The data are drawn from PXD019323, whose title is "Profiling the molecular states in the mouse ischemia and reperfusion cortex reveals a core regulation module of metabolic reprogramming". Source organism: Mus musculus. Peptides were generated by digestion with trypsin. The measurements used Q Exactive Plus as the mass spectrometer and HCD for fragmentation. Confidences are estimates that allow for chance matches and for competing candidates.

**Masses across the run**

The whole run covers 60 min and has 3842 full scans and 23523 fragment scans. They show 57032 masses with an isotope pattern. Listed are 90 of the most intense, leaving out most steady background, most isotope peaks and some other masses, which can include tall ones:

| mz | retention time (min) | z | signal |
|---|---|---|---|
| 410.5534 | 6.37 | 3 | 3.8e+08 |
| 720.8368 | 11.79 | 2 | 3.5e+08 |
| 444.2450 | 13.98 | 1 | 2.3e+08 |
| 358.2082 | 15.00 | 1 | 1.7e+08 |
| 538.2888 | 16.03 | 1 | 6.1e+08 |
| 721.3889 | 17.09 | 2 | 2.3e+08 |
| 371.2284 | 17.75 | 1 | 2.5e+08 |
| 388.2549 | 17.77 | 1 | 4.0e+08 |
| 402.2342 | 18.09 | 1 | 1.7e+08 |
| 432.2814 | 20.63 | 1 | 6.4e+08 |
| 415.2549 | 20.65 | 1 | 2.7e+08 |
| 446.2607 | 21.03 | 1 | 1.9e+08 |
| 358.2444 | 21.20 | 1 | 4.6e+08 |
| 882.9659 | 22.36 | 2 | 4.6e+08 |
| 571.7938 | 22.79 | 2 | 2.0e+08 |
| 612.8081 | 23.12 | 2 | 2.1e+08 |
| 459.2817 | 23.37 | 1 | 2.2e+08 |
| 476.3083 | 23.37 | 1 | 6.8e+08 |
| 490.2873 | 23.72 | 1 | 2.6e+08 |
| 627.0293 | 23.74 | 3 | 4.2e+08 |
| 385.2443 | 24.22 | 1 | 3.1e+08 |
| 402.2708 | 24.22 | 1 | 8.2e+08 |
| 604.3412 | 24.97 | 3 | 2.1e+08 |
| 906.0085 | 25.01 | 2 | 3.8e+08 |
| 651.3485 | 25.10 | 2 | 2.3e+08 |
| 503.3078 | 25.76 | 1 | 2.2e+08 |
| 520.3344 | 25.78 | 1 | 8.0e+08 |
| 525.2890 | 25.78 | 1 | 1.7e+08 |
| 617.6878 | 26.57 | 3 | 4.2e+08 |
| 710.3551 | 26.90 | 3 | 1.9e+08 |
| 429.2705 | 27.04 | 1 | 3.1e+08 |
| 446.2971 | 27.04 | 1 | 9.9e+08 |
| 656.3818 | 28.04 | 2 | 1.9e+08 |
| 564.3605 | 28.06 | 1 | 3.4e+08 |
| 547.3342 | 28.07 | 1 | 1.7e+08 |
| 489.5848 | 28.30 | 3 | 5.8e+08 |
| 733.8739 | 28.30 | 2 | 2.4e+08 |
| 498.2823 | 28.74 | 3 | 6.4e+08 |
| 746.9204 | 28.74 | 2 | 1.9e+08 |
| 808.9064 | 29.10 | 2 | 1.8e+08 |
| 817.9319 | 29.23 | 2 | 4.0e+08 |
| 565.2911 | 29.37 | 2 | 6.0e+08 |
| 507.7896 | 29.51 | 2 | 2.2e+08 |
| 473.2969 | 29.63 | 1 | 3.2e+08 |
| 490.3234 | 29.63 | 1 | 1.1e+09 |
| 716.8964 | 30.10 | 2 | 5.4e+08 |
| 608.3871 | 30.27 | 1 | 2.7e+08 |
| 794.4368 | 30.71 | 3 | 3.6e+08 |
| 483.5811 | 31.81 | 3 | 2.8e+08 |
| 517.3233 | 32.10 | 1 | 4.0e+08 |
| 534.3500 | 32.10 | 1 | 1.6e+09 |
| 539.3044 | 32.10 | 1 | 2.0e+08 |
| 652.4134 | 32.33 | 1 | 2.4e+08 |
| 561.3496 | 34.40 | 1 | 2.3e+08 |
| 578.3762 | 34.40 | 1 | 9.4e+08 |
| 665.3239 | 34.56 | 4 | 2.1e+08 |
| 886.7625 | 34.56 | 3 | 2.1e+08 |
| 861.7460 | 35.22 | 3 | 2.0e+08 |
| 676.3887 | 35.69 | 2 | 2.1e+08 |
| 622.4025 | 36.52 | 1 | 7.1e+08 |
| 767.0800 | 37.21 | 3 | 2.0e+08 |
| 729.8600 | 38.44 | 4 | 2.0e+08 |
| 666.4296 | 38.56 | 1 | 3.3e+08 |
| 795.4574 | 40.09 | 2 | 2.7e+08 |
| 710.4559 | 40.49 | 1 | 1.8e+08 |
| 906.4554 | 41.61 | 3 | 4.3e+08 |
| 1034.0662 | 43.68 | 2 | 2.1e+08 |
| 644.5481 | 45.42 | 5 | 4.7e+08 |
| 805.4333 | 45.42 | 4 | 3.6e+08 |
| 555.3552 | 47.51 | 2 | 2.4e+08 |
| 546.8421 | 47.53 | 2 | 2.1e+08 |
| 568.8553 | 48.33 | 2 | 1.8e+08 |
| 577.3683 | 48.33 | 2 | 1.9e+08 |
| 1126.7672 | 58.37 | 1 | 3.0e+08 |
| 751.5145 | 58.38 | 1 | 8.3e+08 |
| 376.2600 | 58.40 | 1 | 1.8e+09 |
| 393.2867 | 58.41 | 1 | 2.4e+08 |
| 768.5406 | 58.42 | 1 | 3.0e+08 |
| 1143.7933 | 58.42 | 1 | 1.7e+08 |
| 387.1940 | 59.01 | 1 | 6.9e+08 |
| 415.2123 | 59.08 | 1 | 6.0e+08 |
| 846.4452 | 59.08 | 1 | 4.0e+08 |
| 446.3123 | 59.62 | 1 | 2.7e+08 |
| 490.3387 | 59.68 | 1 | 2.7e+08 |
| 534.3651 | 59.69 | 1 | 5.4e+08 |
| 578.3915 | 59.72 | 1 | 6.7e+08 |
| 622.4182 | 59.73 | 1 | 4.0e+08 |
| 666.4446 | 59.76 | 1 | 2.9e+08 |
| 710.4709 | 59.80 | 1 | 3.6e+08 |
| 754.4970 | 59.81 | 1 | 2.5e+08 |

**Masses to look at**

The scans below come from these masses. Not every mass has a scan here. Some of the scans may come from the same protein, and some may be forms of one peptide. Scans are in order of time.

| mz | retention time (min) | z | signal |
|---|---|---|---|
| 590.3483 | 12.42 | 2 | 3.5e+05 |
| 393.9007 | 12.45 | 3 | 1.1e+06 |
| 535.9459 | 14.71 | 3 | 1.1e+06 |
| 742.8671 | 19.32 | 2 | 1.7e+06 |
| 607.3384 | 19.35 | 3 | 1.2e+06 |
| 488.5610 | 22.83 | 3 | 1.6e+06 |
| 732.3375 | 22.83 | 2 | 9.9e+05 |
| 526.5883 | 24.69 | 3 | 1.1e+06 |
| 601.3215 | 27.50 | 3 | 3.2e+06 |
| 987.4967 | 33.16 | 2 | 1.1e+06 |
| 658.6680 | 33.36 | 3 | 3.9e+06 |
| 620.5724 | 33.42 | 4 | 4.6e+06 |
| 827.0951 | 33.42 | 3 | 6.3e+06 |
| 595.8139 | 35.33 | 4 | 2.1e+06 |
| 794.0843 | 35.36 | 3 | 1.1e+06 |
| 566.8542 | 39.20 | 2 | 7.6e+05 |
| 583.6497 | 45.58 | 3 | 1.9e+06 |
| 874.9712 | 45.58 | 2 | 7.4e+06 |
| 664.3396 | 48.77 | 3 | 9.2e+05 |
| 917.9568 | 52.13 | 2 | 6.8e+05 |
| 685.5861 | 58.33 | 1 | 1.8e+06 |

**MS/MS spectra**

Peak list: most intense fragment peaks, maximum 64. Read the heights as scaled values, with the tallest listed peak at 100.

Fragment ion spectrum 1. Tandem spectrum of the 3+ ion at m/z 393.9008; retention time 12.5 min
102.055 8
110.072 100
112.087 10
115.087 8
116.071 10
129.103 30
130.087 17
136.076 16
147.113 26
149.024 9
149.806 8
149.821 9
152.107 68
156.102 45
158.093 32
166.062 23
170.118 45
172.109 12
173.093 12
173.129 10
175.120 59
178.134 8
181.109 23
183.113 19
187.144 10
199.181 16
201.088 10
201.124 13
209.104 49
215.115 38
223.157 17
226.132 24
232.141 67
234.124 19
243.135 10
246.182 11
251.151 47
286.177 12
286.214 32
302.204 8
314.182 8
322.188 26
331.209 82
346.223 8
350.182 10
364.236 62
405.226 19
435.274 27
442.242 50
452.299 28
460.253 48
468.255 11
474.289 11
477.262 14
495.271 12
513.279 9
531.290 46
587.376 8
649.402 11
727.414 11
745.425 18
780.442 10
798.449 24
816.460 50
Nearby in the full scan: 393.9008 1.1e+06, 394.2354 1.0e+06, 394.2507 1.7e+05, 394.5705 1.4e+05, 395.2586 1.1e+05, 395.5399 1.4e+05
Plausible peptides:
* LLHAK[hydroxyisobutyryl]AEVGR, good
From: WD repeat-containing protein 7 (Wdr7, Q920I9)
Peak identities: y1 = 175.120, y2 = 232.141, y3 = 331.209, y4 = 460.253, y5 = 531.290, y6 = 745.425, y7 = 816.460, y8++ = 477.262, b3 = 364.236, b4 = 435.274, b5 = 649.402, y1-NH3 = 158.093, y2-NH3 = 215.115, y3-NH3 = 314.182, y4-H2O = 442.242, y5-H2O = 513.279, y6-H2O = 727.414, y7-H2O = 798.449, y8-H2O++ = 468.255, b3-H2O = 346.223, a2 = 199.181, internal AE-CO = 173.093, internal HA-CO = 181.109, internal AE = 201.088, internal HA = 209.104, internal LH-CO = 223.157, internal LH = 251.151, internal AK[hydroxyisobutyryl] = 286.177, internal LHA = 322.188, imm(E) = 102.055, imm(H) = 110.072, imm(R-NH3) = 112.087

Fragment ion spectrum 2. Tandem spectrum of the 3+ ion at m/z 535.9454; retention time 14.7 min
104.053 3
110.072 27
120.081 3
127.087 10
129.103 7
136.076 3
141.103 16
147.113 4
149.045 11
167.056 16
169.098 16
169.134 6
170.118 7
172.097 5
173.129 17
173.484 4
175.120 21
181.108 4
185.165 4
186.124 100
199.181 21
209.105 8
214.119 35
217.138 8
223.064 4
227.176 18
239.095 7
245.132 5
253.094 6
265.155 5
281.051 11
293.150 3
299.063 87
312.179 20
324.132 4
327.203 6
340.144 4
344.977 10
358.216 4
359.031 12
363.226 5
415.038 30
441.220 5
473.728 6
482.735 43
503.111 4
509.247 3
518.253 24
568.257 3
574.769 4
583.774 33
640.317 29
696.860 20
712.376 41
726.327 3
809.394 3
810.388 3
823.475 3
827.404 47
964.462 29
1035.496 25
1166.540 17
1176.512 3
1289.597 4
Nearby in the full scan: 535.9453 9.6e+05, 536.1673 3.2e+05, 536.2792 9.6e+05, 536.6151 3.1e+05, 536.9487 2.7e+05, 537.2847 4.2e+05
Plausible peptides:
* NVILMAHDGK[hydroxyisobutyryl]EHR, good
From: WD repeat-containing protein 7 (Wdr7, Q920I9)
Peak identities: y1 = 175.120, y2 = 312.179, y3 = 441.220, y5 = 712.376, y6 = 827.404, y7 = 964.462, y7++ = 482.735, y8 = 1035.496, y8++ = 518.253, y9 = 1166.540, y9++ = 583.774, y10++ = 640.317, y11++ = 696.860, b2 = 214.119, b3 = 327.203, y6-H2O = 809.394, y7-H2O++ = 473.728, y8-H2O++ = 509.247, y9-H2O++ = 574.769, a2 = 186.124, internal AH-CO = 181.108, internal IL-CO = 199.181, internal AH = 209.105, internal LM-CO = 217.138, internal IL = 227.176, internal LM = 245.132, internal HD = 253.094, internal AHD = 324.132, internal MAH = 340.144, internal ILM = 358.216, imm(M) = 104.053, imm(H) = 110.072

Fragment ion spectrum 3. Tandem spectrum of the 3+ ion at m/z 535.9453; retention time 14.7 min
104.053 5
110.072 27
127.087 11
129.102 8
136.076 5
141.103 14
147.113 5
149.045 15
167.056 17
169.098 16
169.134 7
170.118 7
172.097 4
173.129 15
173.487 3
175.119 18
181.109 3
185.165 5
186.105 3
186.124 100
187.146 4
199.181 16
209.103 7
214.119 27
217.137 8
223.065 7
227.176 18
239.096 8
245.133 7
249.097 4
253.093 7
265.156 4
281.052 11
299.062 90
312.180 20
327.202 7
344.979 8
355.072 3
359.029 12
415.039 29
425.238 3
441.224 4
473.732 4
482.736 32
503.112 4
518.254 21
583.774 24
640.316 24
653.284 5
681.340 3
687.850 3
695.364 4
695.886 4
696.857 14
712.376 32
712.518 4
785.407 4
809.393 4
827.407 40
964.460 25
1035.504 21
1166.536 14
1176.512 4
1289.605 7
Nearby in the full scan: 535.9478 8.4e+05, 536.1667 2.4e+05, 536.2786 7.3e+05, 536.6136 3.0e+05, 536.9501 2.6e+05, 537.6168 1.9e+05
Same precursor as scan 2 and at about the same time. Shared peaks include that scan's y7, y7++, y8, y8++, y9, y9++, y10++ and y11++.
Plausible peptides:
* NVILMAHDGK[hydroxyisobutyryl]EHR, good
From: WD repeat-containing protein 7 (Wdr7, Q920I9)
Peak identities: y1 = 175.119, y2 = 312.180, y3 = 441.224, y5 = 712.376, y6 = 827.407, y7 = 964.460, y7++ = 482.736, y8 = 1035.504, y8++ = 518.254, y9 = 1166.536, y9++ = 583.774, y10++ = 640.316, y11++ = 696.857, b2 = 214.119, b3 = 327.202, y6-H2O = 809.393, y7-H2O++ = 473.732, y11-H2O++ = 687.850, a2 = 186.124, internal AH-CO = 181.109, internal IL-CO = 199.181, internal AH = 209.103, internal LM-CO = 217.137, internal IL = 227.176, internal LM = 245.133, internal HD = 253.093, imm(M) = 104.053, imm(H) = 110.072

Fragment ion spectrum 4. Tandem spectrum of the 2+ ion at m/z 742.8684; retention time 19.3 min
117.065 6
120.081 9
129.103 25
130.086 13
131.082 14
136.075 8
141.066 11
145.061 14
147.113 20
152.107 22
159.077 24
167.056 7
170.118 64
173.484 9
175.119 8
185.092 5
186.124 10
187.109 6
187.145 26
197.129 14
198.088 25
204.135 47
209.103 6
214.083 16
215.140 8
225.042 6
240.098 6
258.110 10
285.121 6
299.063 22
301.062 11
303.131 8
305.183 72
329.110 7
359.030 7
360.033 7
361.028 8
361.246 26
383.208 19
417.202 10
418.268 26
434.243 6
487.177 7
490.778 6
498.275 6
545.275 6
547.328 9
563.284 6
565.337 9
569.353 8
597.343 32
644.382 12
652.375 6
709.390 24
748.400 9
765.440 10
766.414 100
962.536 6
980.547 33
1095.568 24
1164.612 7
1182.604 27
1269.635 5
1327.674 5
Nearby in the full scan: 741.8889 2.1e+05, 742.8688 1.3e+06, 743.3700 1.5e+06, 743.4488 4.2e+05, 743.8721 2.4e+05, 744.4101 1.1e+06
Plausible peptides:
* ASGSSDK[hydroxyisobutyryl]GGSFLTGK, good
From: WD repeat-containing protein 7 (Wdr7, Q920I9)
Peak identities: y1 = 147.113, y2 = 204.135, y3 = 305.183, y4 = 418.268, y5 = 565.337, y6 = 652.375, y7 = 709.390, y8 = 766.414, y9 = 980.547, y9++ = 490.778, y10 = 1095.568, y11 = 1182.604, y12 = 1269.635, b2 = 159.077, b4 = 303.131, y1-H2O = 129.103, y1-NH3 = 130.086, y2-H2O = 186.124, y2-NH3 = 187.109, y5-H2O = 547.328, y8-H2O = 748.400, y9-H2O = 962.536, b2-H2O = 141.066, b3-H2O = 198.088, b4-H2O = 285.121, b6-H2O = 487.177, a2 = 131.082, internal SG-CO = 117.065, internal SG = 145.061, internal LT-CO = 187.145, internal LT-H2O = 197.129, internal LT = 215.140, internal SDK[hydroxyisobutyryl] = 417.202, imm(F) = 120.081

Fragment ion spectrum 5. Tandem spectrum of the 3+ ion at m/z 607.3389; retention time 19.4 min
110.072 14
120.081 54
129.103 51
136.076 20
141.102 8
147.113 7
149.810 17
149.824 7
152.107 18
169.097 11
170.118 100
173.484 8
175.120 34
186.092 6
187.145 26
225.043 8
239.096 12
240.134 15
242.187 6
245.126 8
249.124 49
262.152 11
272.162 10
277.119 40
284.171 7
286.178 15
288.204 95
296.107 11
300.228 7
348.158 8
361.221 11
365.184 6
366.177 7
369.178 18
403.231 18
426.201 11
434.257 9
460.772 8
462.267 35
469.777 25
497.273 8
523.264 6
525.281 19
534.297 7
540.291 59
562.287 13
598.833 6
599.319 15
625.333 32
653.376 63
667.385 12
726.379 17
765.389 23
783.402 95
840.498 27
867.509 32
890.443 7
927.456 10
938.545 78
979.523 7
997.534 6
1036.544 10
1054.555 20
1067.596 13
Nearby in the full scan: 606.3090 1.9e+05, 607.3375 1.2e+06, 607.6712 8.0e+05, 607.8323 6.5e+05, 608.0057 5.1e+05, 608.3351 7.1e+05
Plausible peptides:
* KLPAAEGVGK[hydroxyisobutyryl]GTYTVSR, good
From: WD repeat-containing protein 7 (Wdr7, Q920I9)
Peak identities: y1 = 175.120, y2 = 262.152, y3 = 361.221, y4 = 462.267, y5 = 625.333, y6 = 726.379, y7 = 783.402, y8 = 997.534, y9 = 1054.555, b2 = 242.187, b7 = 667.385, y2-NH3 = 245.126, y7-H2O = 765.389, y8-H2O = 979.523, y9-H2O = 1036.544, b9-H2O++ = 403.231, internal PAA = 240.134, internal PAAE = 369.178, internal PAAEG = 426.201, imm(Y) = 136.076

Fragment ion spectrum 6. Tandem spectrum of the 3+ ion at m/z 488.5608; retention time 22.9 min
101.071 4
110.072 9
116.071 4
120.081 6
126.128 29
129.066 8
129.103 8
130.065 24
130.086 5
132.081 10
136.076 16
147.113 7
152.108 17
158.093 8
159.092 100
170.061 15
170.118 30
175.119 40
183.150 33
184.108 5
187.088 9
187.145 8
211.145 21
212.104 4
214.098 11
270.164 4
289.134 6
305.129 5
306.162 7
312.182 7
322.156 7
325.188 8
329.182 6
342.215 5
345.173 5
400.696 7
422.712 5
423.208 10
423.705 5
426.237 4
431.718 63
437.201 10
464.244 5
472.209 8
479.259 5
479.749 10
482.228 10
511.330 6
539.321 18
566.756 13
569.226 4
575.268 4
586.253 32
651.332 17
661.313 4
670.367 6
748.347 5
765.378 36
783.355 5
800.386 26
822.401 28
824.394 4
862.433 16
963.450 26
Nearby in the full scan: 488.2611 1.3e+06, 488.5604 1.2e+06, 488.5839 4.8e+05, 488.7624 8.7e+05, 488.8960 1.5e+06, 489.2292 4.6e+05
Plausible peptides:
* GAWWYK[hydroxyisobutyryl]NC[Carbamidomethyl]HR, good
From: Tenascin-R (Tnr, Q8BYI9)
Peak identities: y1 = 175.119, y2 = 312.182, y3 = 472.209, y4 = 586.253, y5 = 800.386, y5++ = 400.696, y6 = 963.450, y6++ = 482.228, y7++ = 575.268, b2 = 129.066, y1-NH3 = 158.093, y4-NH3 = 569.226, y5-NH3 = 783.355, y7-NH3++ = 566.756, a2 = 101.071, imm(H) = 110.072, imm(Y) = 136.076, imm(W) = 159.092

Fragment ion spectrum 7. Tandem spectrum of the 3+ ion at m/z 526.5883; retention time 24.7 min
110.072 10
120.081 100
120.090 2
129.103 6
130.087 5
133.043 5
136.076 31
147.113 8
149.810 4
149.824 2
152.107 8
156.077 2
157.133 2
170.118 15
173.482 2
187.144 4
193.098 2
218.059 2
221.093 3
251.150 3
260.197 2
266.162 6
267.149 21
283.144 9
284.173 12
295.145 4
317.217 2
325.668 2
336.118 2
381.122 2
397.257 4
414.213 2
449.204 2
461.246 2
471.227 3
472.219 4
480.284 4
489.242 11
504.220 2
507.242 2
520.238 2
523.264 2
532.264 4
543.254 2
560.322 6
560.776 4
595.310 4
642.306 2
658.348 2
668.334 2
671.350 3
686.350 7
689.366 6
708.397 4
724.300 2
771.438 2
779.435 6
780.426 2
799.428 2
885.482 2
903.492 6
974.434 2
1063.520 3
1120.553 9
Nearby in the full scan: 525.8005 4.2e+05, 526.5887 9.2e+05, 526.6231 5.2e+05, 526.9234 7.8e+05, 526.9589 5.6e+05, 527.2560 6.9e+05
Plausible peptides:
* FFYGC[Carbamidomethyl]K[hydroxyisobutyryl]EYLHK, good
From: WD repeat-containing protein 7 (Wdr7, Q920I9)
Peak identities: y1 = 147.113, y2 = 284.173, y3 = 397.257, y4 = 560.322, y5 = 689.366, y6 = 903.492, y7 = 1063.520, y7++ = 532.264, y8 = 1120.553, y8++ = 560.776, y9++ = 642.306, b2 = 295.145, y1-H2O = 129.103, y1-NH3 = 130.087, y2-H2O = 266.162, y5-H2O = 671.350, y6-H2O = 885.482, y7-H2O++ = 523.264, a2 = 267.149, internal YG-CO = 193.098, internal GC[Carbamidomethyl] = 218.059, internal YG = 221.093, internal LH = 251.150, internal YGC[Carbamidomethyl] = 381.122, internal YLH = 414.213, internal K[hydroxyisobutyryl]EY = 507.242, internal EYLH = 543.254, imm(H) = 110.072, imm(F) = 120.081, imm(C(cam)) = 133.043, imm(Y) = 136.076

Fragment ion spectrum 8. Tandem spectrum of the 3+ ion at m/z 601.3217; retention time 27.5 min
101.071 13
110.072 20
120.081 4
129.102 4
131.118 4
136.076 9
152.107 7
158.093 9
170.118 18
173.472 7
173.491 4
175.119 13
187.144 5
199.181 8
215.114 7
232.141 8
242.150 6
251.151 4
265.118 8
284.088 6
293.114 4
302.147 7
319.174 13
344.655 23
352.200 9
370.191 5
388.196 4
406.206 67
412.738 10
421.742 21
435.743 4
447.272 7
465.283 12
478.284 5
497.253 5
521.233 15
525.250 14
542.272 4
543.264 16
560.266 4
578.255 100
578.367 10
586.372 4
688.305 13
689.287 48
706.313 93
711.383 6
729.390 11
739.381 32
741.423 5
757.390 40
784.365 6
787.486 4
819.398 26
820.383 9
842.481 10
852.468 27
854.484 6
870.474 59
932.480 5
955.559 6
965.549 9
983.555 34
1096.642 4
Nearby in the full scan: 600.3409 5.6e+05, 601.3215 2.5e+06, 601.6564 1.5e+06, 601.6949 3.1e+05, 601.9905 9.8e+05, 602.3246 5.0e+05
Plausible peptides:
* EYLHK[hydroxyisobutyryl]LLIQGDSSGR, good
From: WD repeat-containing protein 7 (Wdr7, Q920I9)
Peak identities: y1 = 175.119, y2 = 232.141, y3 = 319.174, y4 = 406.206, y5 = 521.233, y6 = 578.255, y7 = 706.313, y8 = 819.398, y9 = 932.480, b2 = 293.114, b5 = 757.390, b6 = 870.474, b6++ = 435.743, b7 = 983.555, b8 = 1096.642, y1-NH3 = 158.093, y2-NH3 = 215.114, y3-NH3 = 302.147, y4-H2O = 388.196, y7-H2O = 688.305, y7-NH3 = 689.287, y7-H2O++ = 344.655, b4-H2O = 525.250, b5-H2O = 739.381, b5-H2O++ = 370.191, b6-H2O = 852.468, b7-H2O = 965.549, a2 = 265.118, a5 = 729.390, a6 = 842.481, a7 = 955.559, internal IQ = 242.150, internal LH = 251.151, internal HK[hydroxyisobutyryl] = 352.200, internal LHK[hydroxyisobutyryl] = 465.283, internal LHK[hydroxyisobutyryl]L = 578.367, imm(Q) = 101.071, imm(H) = 110.072, imm(Y) = 136.076

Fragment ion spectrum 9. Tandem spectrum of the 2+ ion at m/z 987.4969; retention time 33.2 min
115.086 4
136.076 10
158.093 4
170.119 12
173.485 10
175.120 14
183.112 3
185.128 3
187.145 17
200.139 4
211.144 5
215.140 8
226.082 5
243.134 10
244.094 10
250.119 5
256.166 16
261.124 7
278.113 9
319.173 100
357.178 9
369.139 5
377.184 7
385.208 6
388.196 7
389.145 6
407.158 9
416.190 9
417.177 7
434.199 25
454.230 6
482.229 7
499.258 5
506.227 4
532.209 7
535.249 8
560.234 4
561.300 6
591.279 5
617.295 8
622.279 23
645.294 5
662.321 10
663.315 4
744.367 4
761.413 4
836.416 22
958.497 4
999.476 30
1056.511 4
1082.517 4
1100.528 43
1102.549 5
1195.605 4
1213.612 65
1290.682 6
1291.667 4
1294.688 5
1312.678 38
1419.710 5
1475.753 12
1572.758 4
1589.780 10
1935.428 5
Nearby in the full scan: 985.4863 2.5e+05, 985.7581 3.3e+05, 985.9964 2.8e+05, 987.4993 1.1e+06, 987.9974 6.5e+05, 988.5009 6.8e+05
Plausible peptides:
* AAIENYVLTYK[hydroxyisobutyryl]STDGSR, good
From: Tenascin-R (Tnr, Q8BYI9)
Peak identities: y1 = 175.120, y3 = 319.173, y4 = 434.199, y5 = 535.249, y6 = 622.279, y7 = 836.416, y8 = 999.476, y9 = 1100.528, y10 = 1213.612, y11 = 1312.678, y12 = 1475.753, y13 = 1589.780, b3 = 256.166, b4 = 385.208, b5 = 499.258, b6 = 662.321, y1-NH3 = 158.093, y4-H2O = 416.190, y4-NH3 = 417.177, y9-H2O = 1082.517, y10-H2O = 1195.605, y11-H2O = 1294.688, y13-NH3 = 1572.758, b5-NH3 = 482.229, b6-NH3 = 645.294, b7-NH3 = 744.367, b9-NH3 = 958.497, a2 = 115.086, internal AI = 185.128, internal LT-CO = 187.145, internal LT = 215.140, internal EN-H2O = 226.082, internal IE = 243.134, internal EN = 244.094, internal NY-CO = 250.119, internal NY = 278.113, internal IEN = 357.178, internal NYV = 377.184, internal ENY-H2O = 389.145, internal ENY = 407.158, internal ENYV = 506.227, imm(Y) = 136.076

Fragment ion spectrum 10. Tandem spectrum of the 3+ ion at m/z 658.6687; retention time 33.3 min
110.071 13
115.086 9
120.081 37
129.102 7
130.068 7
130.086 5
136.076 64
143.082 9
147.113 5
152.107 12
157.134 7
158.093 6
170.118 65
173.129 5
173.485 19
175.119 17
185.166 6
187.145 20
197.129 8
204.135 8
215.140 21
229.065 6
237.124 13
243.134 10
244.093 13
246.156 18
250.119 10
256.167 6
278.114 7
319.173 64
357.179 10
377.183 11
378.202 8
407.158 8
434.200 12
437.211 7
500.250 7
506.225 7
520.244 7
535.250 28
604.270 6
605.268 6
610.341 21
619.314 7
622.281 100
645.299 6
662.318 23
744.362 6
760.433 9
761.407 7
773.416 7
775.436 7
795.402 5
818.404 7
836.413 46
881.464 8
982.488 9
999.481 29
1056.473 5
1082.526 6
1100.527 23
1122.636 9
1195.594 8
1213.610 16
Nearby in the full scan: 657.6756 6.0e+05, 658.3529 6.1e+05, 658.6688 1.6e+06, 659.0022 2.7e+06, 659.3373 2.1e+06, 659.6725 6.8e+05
Same neutral mass as scan 9, at another charge and at about the same time. Shared peaks include that scan's y3, y4, y5, y6, y7, y8, y9 and y10.
Plausible peptides:
* AAIENYVLTYK[hydroxyisobutyryl]STDGSR, good
From: Tenascin-R (Tnr, Q8BYI9)
Peak identities: y1 = 175.119, y3 = 319.173, y4 = 434.200, y5 = 535.250, y6 = 622.281, y7 = 836.413, y8 = 999.481, y9 = 1100.527, y10 = 1213.610, y13++ = 795.402, b2 = 143.082, b3 = 256.167, b6 = 662.318, y1-NH3 = 158.093, y6-H2O = 604.270, y7-H2O = 818.404, y9-H2O = 1082.526, y10-H2O = 1195.594, b7-NH3 = 744.362, a2 = 115.086, internal LT-CO = 187.145, internal LT-H2O = 197.129, internal LT = 215.140, internal IE = 243.134, internal EN = 244.093, internal NY-CO = 250.119, internal NY = 278.114, internal IEN = 357.179, internal NYV = 377.183, internal YK[hydroxyisobutyryl] = 378.202, internal ENY = 407.158, internal ENYV = 506.225, internal IENY = 520.244, imm(Y) = 136.076

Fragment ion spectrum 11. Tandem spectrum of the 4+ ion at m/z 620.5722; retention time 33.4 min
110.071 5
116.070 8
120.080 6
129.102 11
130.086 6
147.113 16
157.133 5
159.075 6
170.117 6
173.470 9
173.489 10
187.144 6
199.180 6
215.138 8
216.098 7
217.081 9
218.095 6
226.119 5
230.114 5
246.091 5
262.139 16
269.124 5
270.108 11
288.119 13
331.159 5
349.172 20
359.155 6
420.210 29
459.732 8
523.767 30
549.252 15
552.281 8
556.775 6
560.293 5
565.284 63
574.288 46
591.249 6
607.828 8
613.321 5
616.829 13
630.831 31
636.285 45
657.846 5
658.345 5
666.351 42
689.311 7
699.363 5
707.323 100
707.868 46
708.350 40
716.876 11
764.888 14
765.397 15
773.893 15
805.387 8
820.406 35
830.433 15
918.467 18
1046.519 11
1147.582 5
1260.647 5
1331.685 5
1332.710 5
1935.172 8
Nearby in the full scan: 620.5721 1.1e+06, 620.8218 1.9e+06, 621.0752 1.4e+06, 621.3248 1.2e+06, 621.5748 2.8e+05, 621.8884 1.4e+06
Plausible peptides:
* NMAHHK[hydroxyisobutyryl]LQTLATNLLASEASDK, good
From: WD repeat-containing protein 7 (Wdr7, Q920I9)
Peak identities: y1 = 147.113, y2 = 262.139, y3 = 349.172, y4 = 420.210, y5 = 549.252, y6 = 636.285, y7 = 707.323, y8 = 820.406, y13 = 1332.710, b2 = 246.091, b5 = 591.249, b6 = 805.387, b7 = 918.467, b7++ = 459.732, b8 = 1046.519, b8++ = 523.767, b9 = 1147.582, b9++ = 574.288, b10 = 1260.647, b10++ = 630.831, b11 = 1331.685, b11++ = 666.351, b12++ = 716.876, b13++ = 773.893, b14++ = 830.433, y1-H2O = 129.102, y1-NH3 = 130.086, y3-H2O = 331.159, y7-H2O = 689.311, y13-NH3++ = 658.345, b9-H2O++ = 565.284, b11-NH3++ = 657.846, b12-H2O++ = 707.868, b12-NH3++ = 708.350, b13-H2O++ = 764.888, a2 = 218.095, internal AS = 159.075, internal TL-CO = 187.144, internal TL = 215.138, internal TN = 216.098, internal SE = 217.081, internal QT = 230.114, internal ASE-H2O = 270.108, internal ASE = 288.119, internal ASEA = 359.155, internal AHHK[hydroxyisobutyryl] = 560.293, imm(H) = 110.071

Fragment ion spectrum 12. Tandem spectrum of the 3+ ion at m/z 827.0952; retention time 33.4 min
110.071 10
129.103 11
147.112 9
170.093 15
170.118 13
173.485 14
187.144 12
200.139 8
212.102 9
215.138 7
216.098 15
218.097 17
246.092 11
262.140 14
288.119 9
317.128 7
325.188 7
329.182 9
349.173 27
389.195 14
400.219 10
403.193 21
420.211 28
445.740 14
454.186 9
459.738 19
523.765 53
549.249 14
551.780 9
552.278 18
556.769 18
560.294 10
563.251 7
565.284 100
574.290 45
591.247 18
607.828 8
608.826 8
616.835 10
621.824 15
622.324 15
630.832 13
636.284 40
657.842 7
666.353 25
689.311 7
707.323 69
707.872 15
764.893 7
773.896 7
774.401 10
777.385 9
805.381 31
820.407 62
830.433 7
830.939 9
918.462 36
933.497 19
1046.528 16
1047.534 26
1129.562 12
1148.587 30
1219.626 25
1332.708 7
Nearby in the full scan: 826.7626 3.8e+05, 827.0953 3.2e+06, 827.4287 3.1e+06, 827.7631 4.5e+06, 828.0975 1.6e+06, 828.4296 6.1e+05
The same neutral mass as scan 11, in a different charge state and at about the same time. Recurring here: scan 11's y2, y3, y4, y5, y6, y7, y8 and y13.
Plausible peptides:
* NMAHHK[hydroxyisobutyryl]LQTLATNLLASEASDK, good
From: WD repeat-containing protein 7 (Wdr7, Q920I9)
Peak identities: y1 = 147.112, y2 = 262.140, y3 = 349.173, y4 = 420.211, y5 = 549.249, y6 = 636.284, y7 = 707.323, y8 = 820.407, y9 = 933.497, y10 = 1047.534, y11 = 1148.587, y12 = 1219.626, y13 = 1332.708, b2 = 246.092, b3 = 317.128, b4 = 454.186, b5 = 591.247, b6 = 805.381, b6++ = 403.193, b7 = 918.462, b7++ = 459.738, b8 = 1046.528, b8++ = 523.765, b9++ = 574.290, b10++ = 630.832, b11++ = 666.353, b13++ = 773.896, b14++ = 830.433, y1-H2O = 129.103, y7-H2O = 689.311, b9-H2O = 1129.562, b9-H2O++ = 565.284, b10-H2O++ = 621.824, b10-NH3++ = 622.324, b11-NH3++ = 657.842, b12-H2O++ = 707.872, b13-H2O++ = 764.893, a2 = 218.097, a5 = 563.251, a6 = 777.385, internal TL-CO = 187.144, internal TL = 215.138, internal TN = 216.098, internal ASE = 288.119, internal TNL = 329.182, internal LATN = 400.219, internal AHHK[hydroxyisobutyryl] = 560.294, imm(H) = 110.071, b13++ isotope = 774.401, b14++ isotope = 830.939

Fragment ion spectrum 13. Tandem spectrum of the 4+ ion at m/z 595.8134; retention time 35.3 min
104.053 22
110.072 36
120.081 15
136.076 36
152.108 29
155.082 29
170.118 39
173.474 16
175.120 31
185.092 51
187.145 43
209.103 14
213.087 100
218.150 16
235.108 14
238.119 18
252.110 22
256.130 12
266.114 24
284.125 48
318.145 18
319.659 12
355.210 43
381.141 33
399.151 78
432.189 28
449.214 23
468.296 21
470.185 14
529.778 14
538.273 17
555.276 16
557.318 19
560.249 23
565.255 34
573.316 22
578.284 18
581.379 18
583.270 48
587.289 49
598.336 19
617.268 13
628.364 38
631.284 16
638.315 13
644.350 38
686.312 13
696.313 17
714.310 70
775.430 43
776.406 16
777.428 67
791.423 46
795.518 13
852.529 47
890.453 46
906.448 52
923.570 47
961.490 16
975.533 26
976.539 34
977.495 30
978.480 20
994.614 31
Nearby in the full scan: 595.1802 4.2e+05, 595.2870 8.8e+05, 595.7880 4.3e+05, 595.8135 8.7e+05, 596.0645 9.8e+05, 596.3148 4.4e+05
Plausible peptides:
* GGHMSLMLPGYNQAAGK[hydroxyisobutyryl]LLHAK, good
From: WD repeat-containing protein 7 (Wdr7, Q920I9)
Peak identities: y2 = 218.150, y3 = 355.210, y4 = 468.296, y5 = 581.379, y6 = 795.518, y7 = 852.529, y8 = 923.570, y9 = 994.614, y14++ = 777.428, b3 = 252.110, b5 = 470.185, b6 = 583.270, b7 = 714.310, b18+++ = 638.315, b6-H2O = 565.255, b9-H2O = 906.448, a6 = 555.276, a7 = 686.312, internal PGY = 318.145, internal PGYN = 432.189, internal PGYNQ = 560.249, internal PGYNQA = 631.284, imm(M) = 104.053, imm(H) = 110.072, imm(Y) = 136.076

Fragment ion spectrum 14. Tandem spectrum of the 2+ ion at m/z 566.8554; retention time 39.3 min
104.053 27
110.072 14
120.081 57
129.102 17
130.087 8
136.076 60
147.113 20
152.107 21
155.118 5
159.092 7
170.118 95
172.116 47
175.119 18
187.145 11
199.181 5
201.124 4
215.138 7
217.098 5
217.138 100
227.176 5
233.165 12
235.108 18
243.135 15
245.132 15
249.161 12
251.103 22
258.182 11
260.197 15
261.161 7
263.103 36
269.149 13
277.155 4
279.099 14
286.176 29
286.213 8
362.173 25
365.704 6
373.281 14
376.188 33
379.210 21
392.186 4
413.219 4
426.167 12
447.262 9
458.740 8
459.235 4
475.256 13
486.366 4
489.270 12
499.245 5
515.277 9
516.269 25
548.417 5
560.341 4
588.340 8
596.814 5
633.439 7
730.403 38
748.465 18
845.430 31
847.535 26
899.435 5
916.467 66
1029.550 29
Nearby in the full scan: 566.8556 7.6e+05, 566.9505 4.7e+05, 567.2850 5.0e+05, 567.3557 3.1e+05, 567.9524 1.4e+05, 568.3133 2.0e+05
Plausible peptides:
* AK[hydroxyisobutyryl]VDFILLK, good
From: Tenascin-R (Tnr, Q8BYI9)
Peak identities: y1 = 147.113, y2 = 260.197, y3 = 373.281, y4 = 486.366, y5 = 633.439, y6 = 748.465, y7 = 847.535, b2 = 286.176, y1-H2O = 129.102, y1-NH3 = 130.087, b2-NH3 = 269.149, a2 = 258.182, imm(F) = 120.081

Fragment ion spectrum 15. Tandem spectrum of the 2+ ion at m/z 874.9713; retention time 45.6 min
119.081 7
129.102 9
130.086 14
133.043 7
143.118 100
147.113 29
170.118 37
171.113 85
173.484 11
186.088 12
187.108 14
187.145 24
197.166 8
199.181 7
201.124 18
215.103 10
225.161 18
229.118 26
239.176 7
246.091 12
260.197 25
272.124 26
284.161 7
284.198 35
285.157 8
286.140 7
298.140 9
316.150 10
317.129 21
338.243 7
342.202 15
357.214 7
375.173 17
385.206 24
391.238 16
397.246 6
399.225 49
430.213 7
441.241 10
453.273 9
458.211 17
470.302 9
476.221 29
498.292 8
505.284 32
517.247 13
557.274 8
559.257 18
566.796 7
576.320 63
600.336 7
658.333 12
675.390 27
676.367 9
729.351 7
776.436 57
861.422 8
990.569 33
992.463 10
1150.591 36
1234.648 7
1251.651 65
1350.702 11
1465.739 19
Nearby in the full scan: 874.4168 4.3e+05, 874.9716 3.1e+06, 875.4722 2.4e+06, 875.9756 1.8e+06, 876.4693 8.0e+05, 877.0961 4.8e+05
Plausible peptides:
* GLLDVTC[Carbamidomethyl]K[hydroxyisobutyryl]TVANMIK, good
From: S-phase kinase-associated protein 1 (Skp1, Q9WTX5)
Peak identities: y1 = 147.113, y2 = 260.197, y3 = 391.238, y4 = 505.284, y5 = 576.320, y6 = 675.390, y7 = 776.436, y8 = 990.569, y9 = 1150.591, y10 = 1251.651, y11 = 1350.702, y12 = 1465.739, b2 = 171.113, b3 = 284.198, b4 = 399.225, b5 = 498.292, y1-H2O = 129.102, y1-NH3 = 130.086, y9-H2O++ = 566.796, a2 = 143.118, a5 = 470.302, internal AN = 186.088, internal DV-CO = 187.108, internal VT = 201.124, internal DV = 215.103, internal LD = 229.118, internal NM = 246.091, internal VAN = 285.157, internal DVT-H2O = 298.140, internal DVT = 316.150, internal ANM = 317.129, internal LLD = 342.202, internal C[Carbamidomethyl]K[hydroxyisobutyryl] = 375.173, internal ANMI = 430.213, internal TC[Carbamidomethyl]K[hydroxyisobutyryl]-H2O = 458.211, internal TC[Carbamidomethyl]K[hydroxyisobutyryl] = 476.221, imm(C(cam)) = 133.043

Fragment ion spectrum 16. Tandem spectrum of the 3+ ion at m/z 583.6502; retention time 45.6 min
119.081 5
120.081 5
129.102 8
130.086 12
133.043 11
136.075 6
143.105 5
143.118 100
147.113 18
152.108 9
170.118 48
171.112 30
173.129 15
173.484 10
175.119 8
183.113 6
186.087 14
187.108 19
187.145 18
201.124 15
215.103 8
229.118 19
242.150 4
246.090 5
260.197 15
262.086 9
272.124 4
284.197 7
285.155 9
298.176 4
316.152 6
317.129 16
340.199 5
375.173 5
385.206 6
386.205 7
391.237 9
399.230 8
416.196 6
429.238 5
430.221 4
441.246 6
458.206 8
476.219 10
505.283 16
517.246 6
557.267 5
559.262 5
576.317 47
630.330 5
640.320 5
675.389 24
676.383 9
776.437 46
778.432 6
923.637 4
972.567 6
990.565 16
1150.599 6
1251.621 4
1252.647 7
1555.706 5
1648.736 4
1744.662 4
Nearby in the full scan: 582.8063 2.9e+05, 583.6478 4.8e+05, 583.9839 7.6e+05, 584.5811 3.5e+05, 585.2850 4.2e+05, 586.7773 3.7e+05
The same neutral mass as scan 15, at another charge and at about the same time. The peaks in common include that scan's y2, y3, y4, y5, y6, y7, y8 and y9.
Plausible peptides:
* GLLDVTC[Carbamidomethyl]K[hydroxyisobutyryl]TVANMIK, good
From: S-phase kinase-associated protein 1 (Skp1, Q9WTX5)
Peak identities: y1 = 147.113, y2 = 260.197, y3 = 391.237, y4 = 505.283, y5 = 576.317, y6 = 675.389, y7 = 776.437, y8 = 990.565, y9 = 1150.599, b2 = 171.112, b3 = 284.197, b4 = 399.230, y1-H2O = 129.102, y1-NH3 = 130.086, y8-H2O = 972.567, a2 = 143.118, internal VT-CO = 173.129, internal VT-H2O = 183.113, internal AN = 186.087, internal DV-CO = 187.108, internal VT = 201.124, internal DV = 215.103, internal LD = 229.118, internal NM = 246.090, internal TC[Carbamidomethyl] = 262.086, internal VAN = 285.155, internal DVT = 316.152, internal ANM = 317.129, internal TVAN = 386.205, internal VANM = 416.196, internal LDVT = 429.238, internal TC[Carbamidomethyl]K[hydroxyisobutyryl]-H2O = 458.206, internal TC[Carbamidomethyl]K[hydroxyisobutyryl] = 476.219, imm(C(cam)) = 133.043

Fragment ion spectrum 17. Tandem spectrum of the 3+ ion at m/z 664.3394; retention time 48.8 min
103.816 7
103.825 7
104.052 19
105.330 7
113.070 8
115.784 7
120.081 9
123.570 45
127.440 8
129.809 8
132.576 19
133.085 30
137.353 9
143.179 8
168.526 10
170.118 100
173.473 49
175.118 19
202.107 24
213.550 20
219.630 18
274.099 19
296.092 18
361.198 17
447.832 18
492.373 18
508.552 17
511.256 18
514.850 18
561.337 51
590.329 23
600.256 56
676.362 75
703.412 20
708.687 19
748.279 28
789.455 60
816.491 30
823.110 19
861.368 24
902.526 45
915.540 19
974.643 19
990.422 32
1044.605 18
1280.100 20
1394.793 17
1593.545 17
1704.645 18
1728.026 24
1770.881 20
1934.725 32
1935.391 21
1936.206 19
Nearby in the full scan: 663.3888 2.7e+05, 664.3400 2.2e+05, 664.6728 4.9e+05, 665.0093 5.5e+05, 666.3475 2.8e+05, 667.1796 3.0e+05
Plausible peptides:
* DKEEDMLEVLLDATK[hydroxyisobutyryl]R, good
From: Tenascin-R (Tnr, Q8BYI9)
Peak identities: y1 = 175.118, y4 = 561.337, y5 = 676.362, y6 = 789.455, y7 = 902.526, b6 = 748.279, b7 = 861.368, b8 = 990.422, imm(M) = 104.052

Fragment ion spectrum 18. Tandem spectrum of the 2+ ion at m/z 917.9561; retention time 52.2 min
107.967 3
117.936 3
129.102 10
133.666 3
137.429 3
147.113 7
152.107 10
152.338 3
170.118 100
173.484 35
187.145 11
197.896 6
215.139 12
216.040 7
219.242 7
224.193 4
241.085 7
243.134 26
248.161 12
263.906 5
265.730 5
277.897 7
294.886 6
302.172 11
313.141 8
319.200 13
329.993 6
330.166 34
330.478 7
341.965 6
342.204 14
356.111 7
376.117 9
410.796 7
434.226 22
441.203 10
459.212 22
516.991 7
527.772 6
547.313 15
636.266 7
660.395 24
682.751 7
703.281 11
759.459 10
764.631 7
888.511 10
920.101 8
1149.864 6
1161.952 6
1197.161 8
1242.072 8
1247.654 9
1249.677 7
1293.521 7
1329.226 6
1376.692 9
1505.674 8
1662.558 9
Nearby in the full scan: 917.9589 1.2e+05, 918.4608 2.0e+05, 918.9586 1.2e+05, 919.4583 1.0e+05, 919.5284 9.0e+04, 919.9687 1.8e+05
Plausible peptides:
* DK[hydroxyisobutyryl]EEDMLEVLLDATK, good
From: Tenascin-R (Tnr, Q8BYI9)
Peak identities: y1 = 147.113, y2 = 248.161, y3 = 319.200, y4 = 434.226, y5 = 547.313, y6 = 660.395, y7 = 759.459, y8 = 888.511, y11 = 1247.654, y12 = 1376.692, b2 = 330.166, b3 = 459.212, b5 = 703.281, y1-H2O = 129.102, b2-NH3 = 313.141, b3-H2O = 441.203, a2 = 302.172, internal LEV = 342.204, internal EDM = 376.117

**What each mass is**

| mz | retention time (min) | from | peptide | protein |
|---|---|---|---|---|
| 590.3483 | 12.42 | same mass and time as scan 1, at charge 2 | LLHAK[hydroxyisobutyryl]AEVGR | Wdr7 |
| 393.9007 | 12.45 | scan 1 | LLHAK[hydroxyisobutyryl]AEVGR | Wdr7 |
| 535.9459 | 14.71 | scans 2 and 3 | NVILMAHDGK[hydroxyisobutyryl]EHR | Wdr7 |
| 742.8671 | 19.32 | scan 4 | ASGSSDK[hydroxyisobutyryl]GGSFLTGK | Wdr7 |
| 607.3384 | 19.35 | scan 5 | KLPAAEGVGK[hydroxyisobutyryl]GTYTVSR | Wdr7 |
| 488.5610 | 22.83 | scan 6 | GAWWYK[hydroxyisobutyryl]NC[Carbamidomethyl]HR | Tnr |
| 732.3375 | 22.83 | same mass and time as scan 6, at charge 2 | GAWWYK[hydroxyisobutyryl]NC[Carbamidomethyl]HR | Tnr |
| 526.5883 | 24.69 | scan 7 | FFYGC[Carbamidomethyl]K[hydroxyisobutyryl]EYLHK | Wdr7 |
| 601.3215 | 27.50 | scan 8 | EYLHK[hydroxyisobutyryl]LLIQGDSSGR | Wdr7 |
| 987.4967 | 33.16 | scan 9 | AAIENYVLTYK[hydroxyisobutyryl]STDGSR | Tnr |
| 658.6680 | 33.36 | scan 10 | AAIENYVLTYK[hydroxyisobutyryl]STDGSR | Tnr |
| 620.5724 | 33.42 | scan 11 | NMAHHK[hydroxyisobutyryl]LQTLATNLLASEASDK | Wdr7 |
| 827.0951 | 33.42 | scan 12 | NMAHHK[hydroxyisobutyryl]LQTLATNLLASEASDK | Wdr7 |
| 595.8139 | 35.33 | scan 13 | GGHMSLMLPGYNQAAGK[hydroxyisobutyryl]LLHAK | Wdr7 |
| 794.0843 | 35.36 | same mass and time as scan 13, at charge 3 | GGHMSLMLPGYNQAAGK[hydroxyisobutyryl]LLHAK | Wdr7 |
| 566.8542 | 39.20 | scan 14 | AK[hydroxyisobutyryl]VDFILLK | Tnr |
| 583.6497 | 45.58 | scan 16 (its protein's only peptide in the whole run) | GLLDVTC[Carbamidomethyl]K[hydroxyisobutyryl]TVANMIK | Skp1 (rests on one peptide) |
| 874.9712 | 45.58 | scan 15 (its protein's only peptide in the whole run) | GLLDVTC[Carbamidomethyl]K[hydroxyisobutyryl]TVANMIK | Skp1 (rests on one peptide) |
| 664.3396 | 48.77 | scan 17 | DKEEDMLEVLLDATK[hydroxyisobutyryl]R | Tnr |
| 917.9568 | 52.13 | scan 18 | DK[hydroxyisobutyryl]EEDMLEVLLDATK | Tnr |
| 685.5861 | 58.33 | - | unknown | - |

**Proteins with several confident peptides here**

- Scans 1, 2, 3, 4, 5, 7, 8, 11, 12 and 13: 8 peptides of WD repeat-containing protein 7 (Wdr7, Q920I9). These scans cover residues 332-352, 642-663, 723-737, 841-884 and 1474-1486 of its 1489 residues.
- Scans 6, 9, 10, 14, 17 and 18: 5 peptides of Tenascin-R (Tnr, Q8BYI9). These scans cover residues 529-537, 812-827, 1066-1082 and 1296-1305 of its 1358 residues.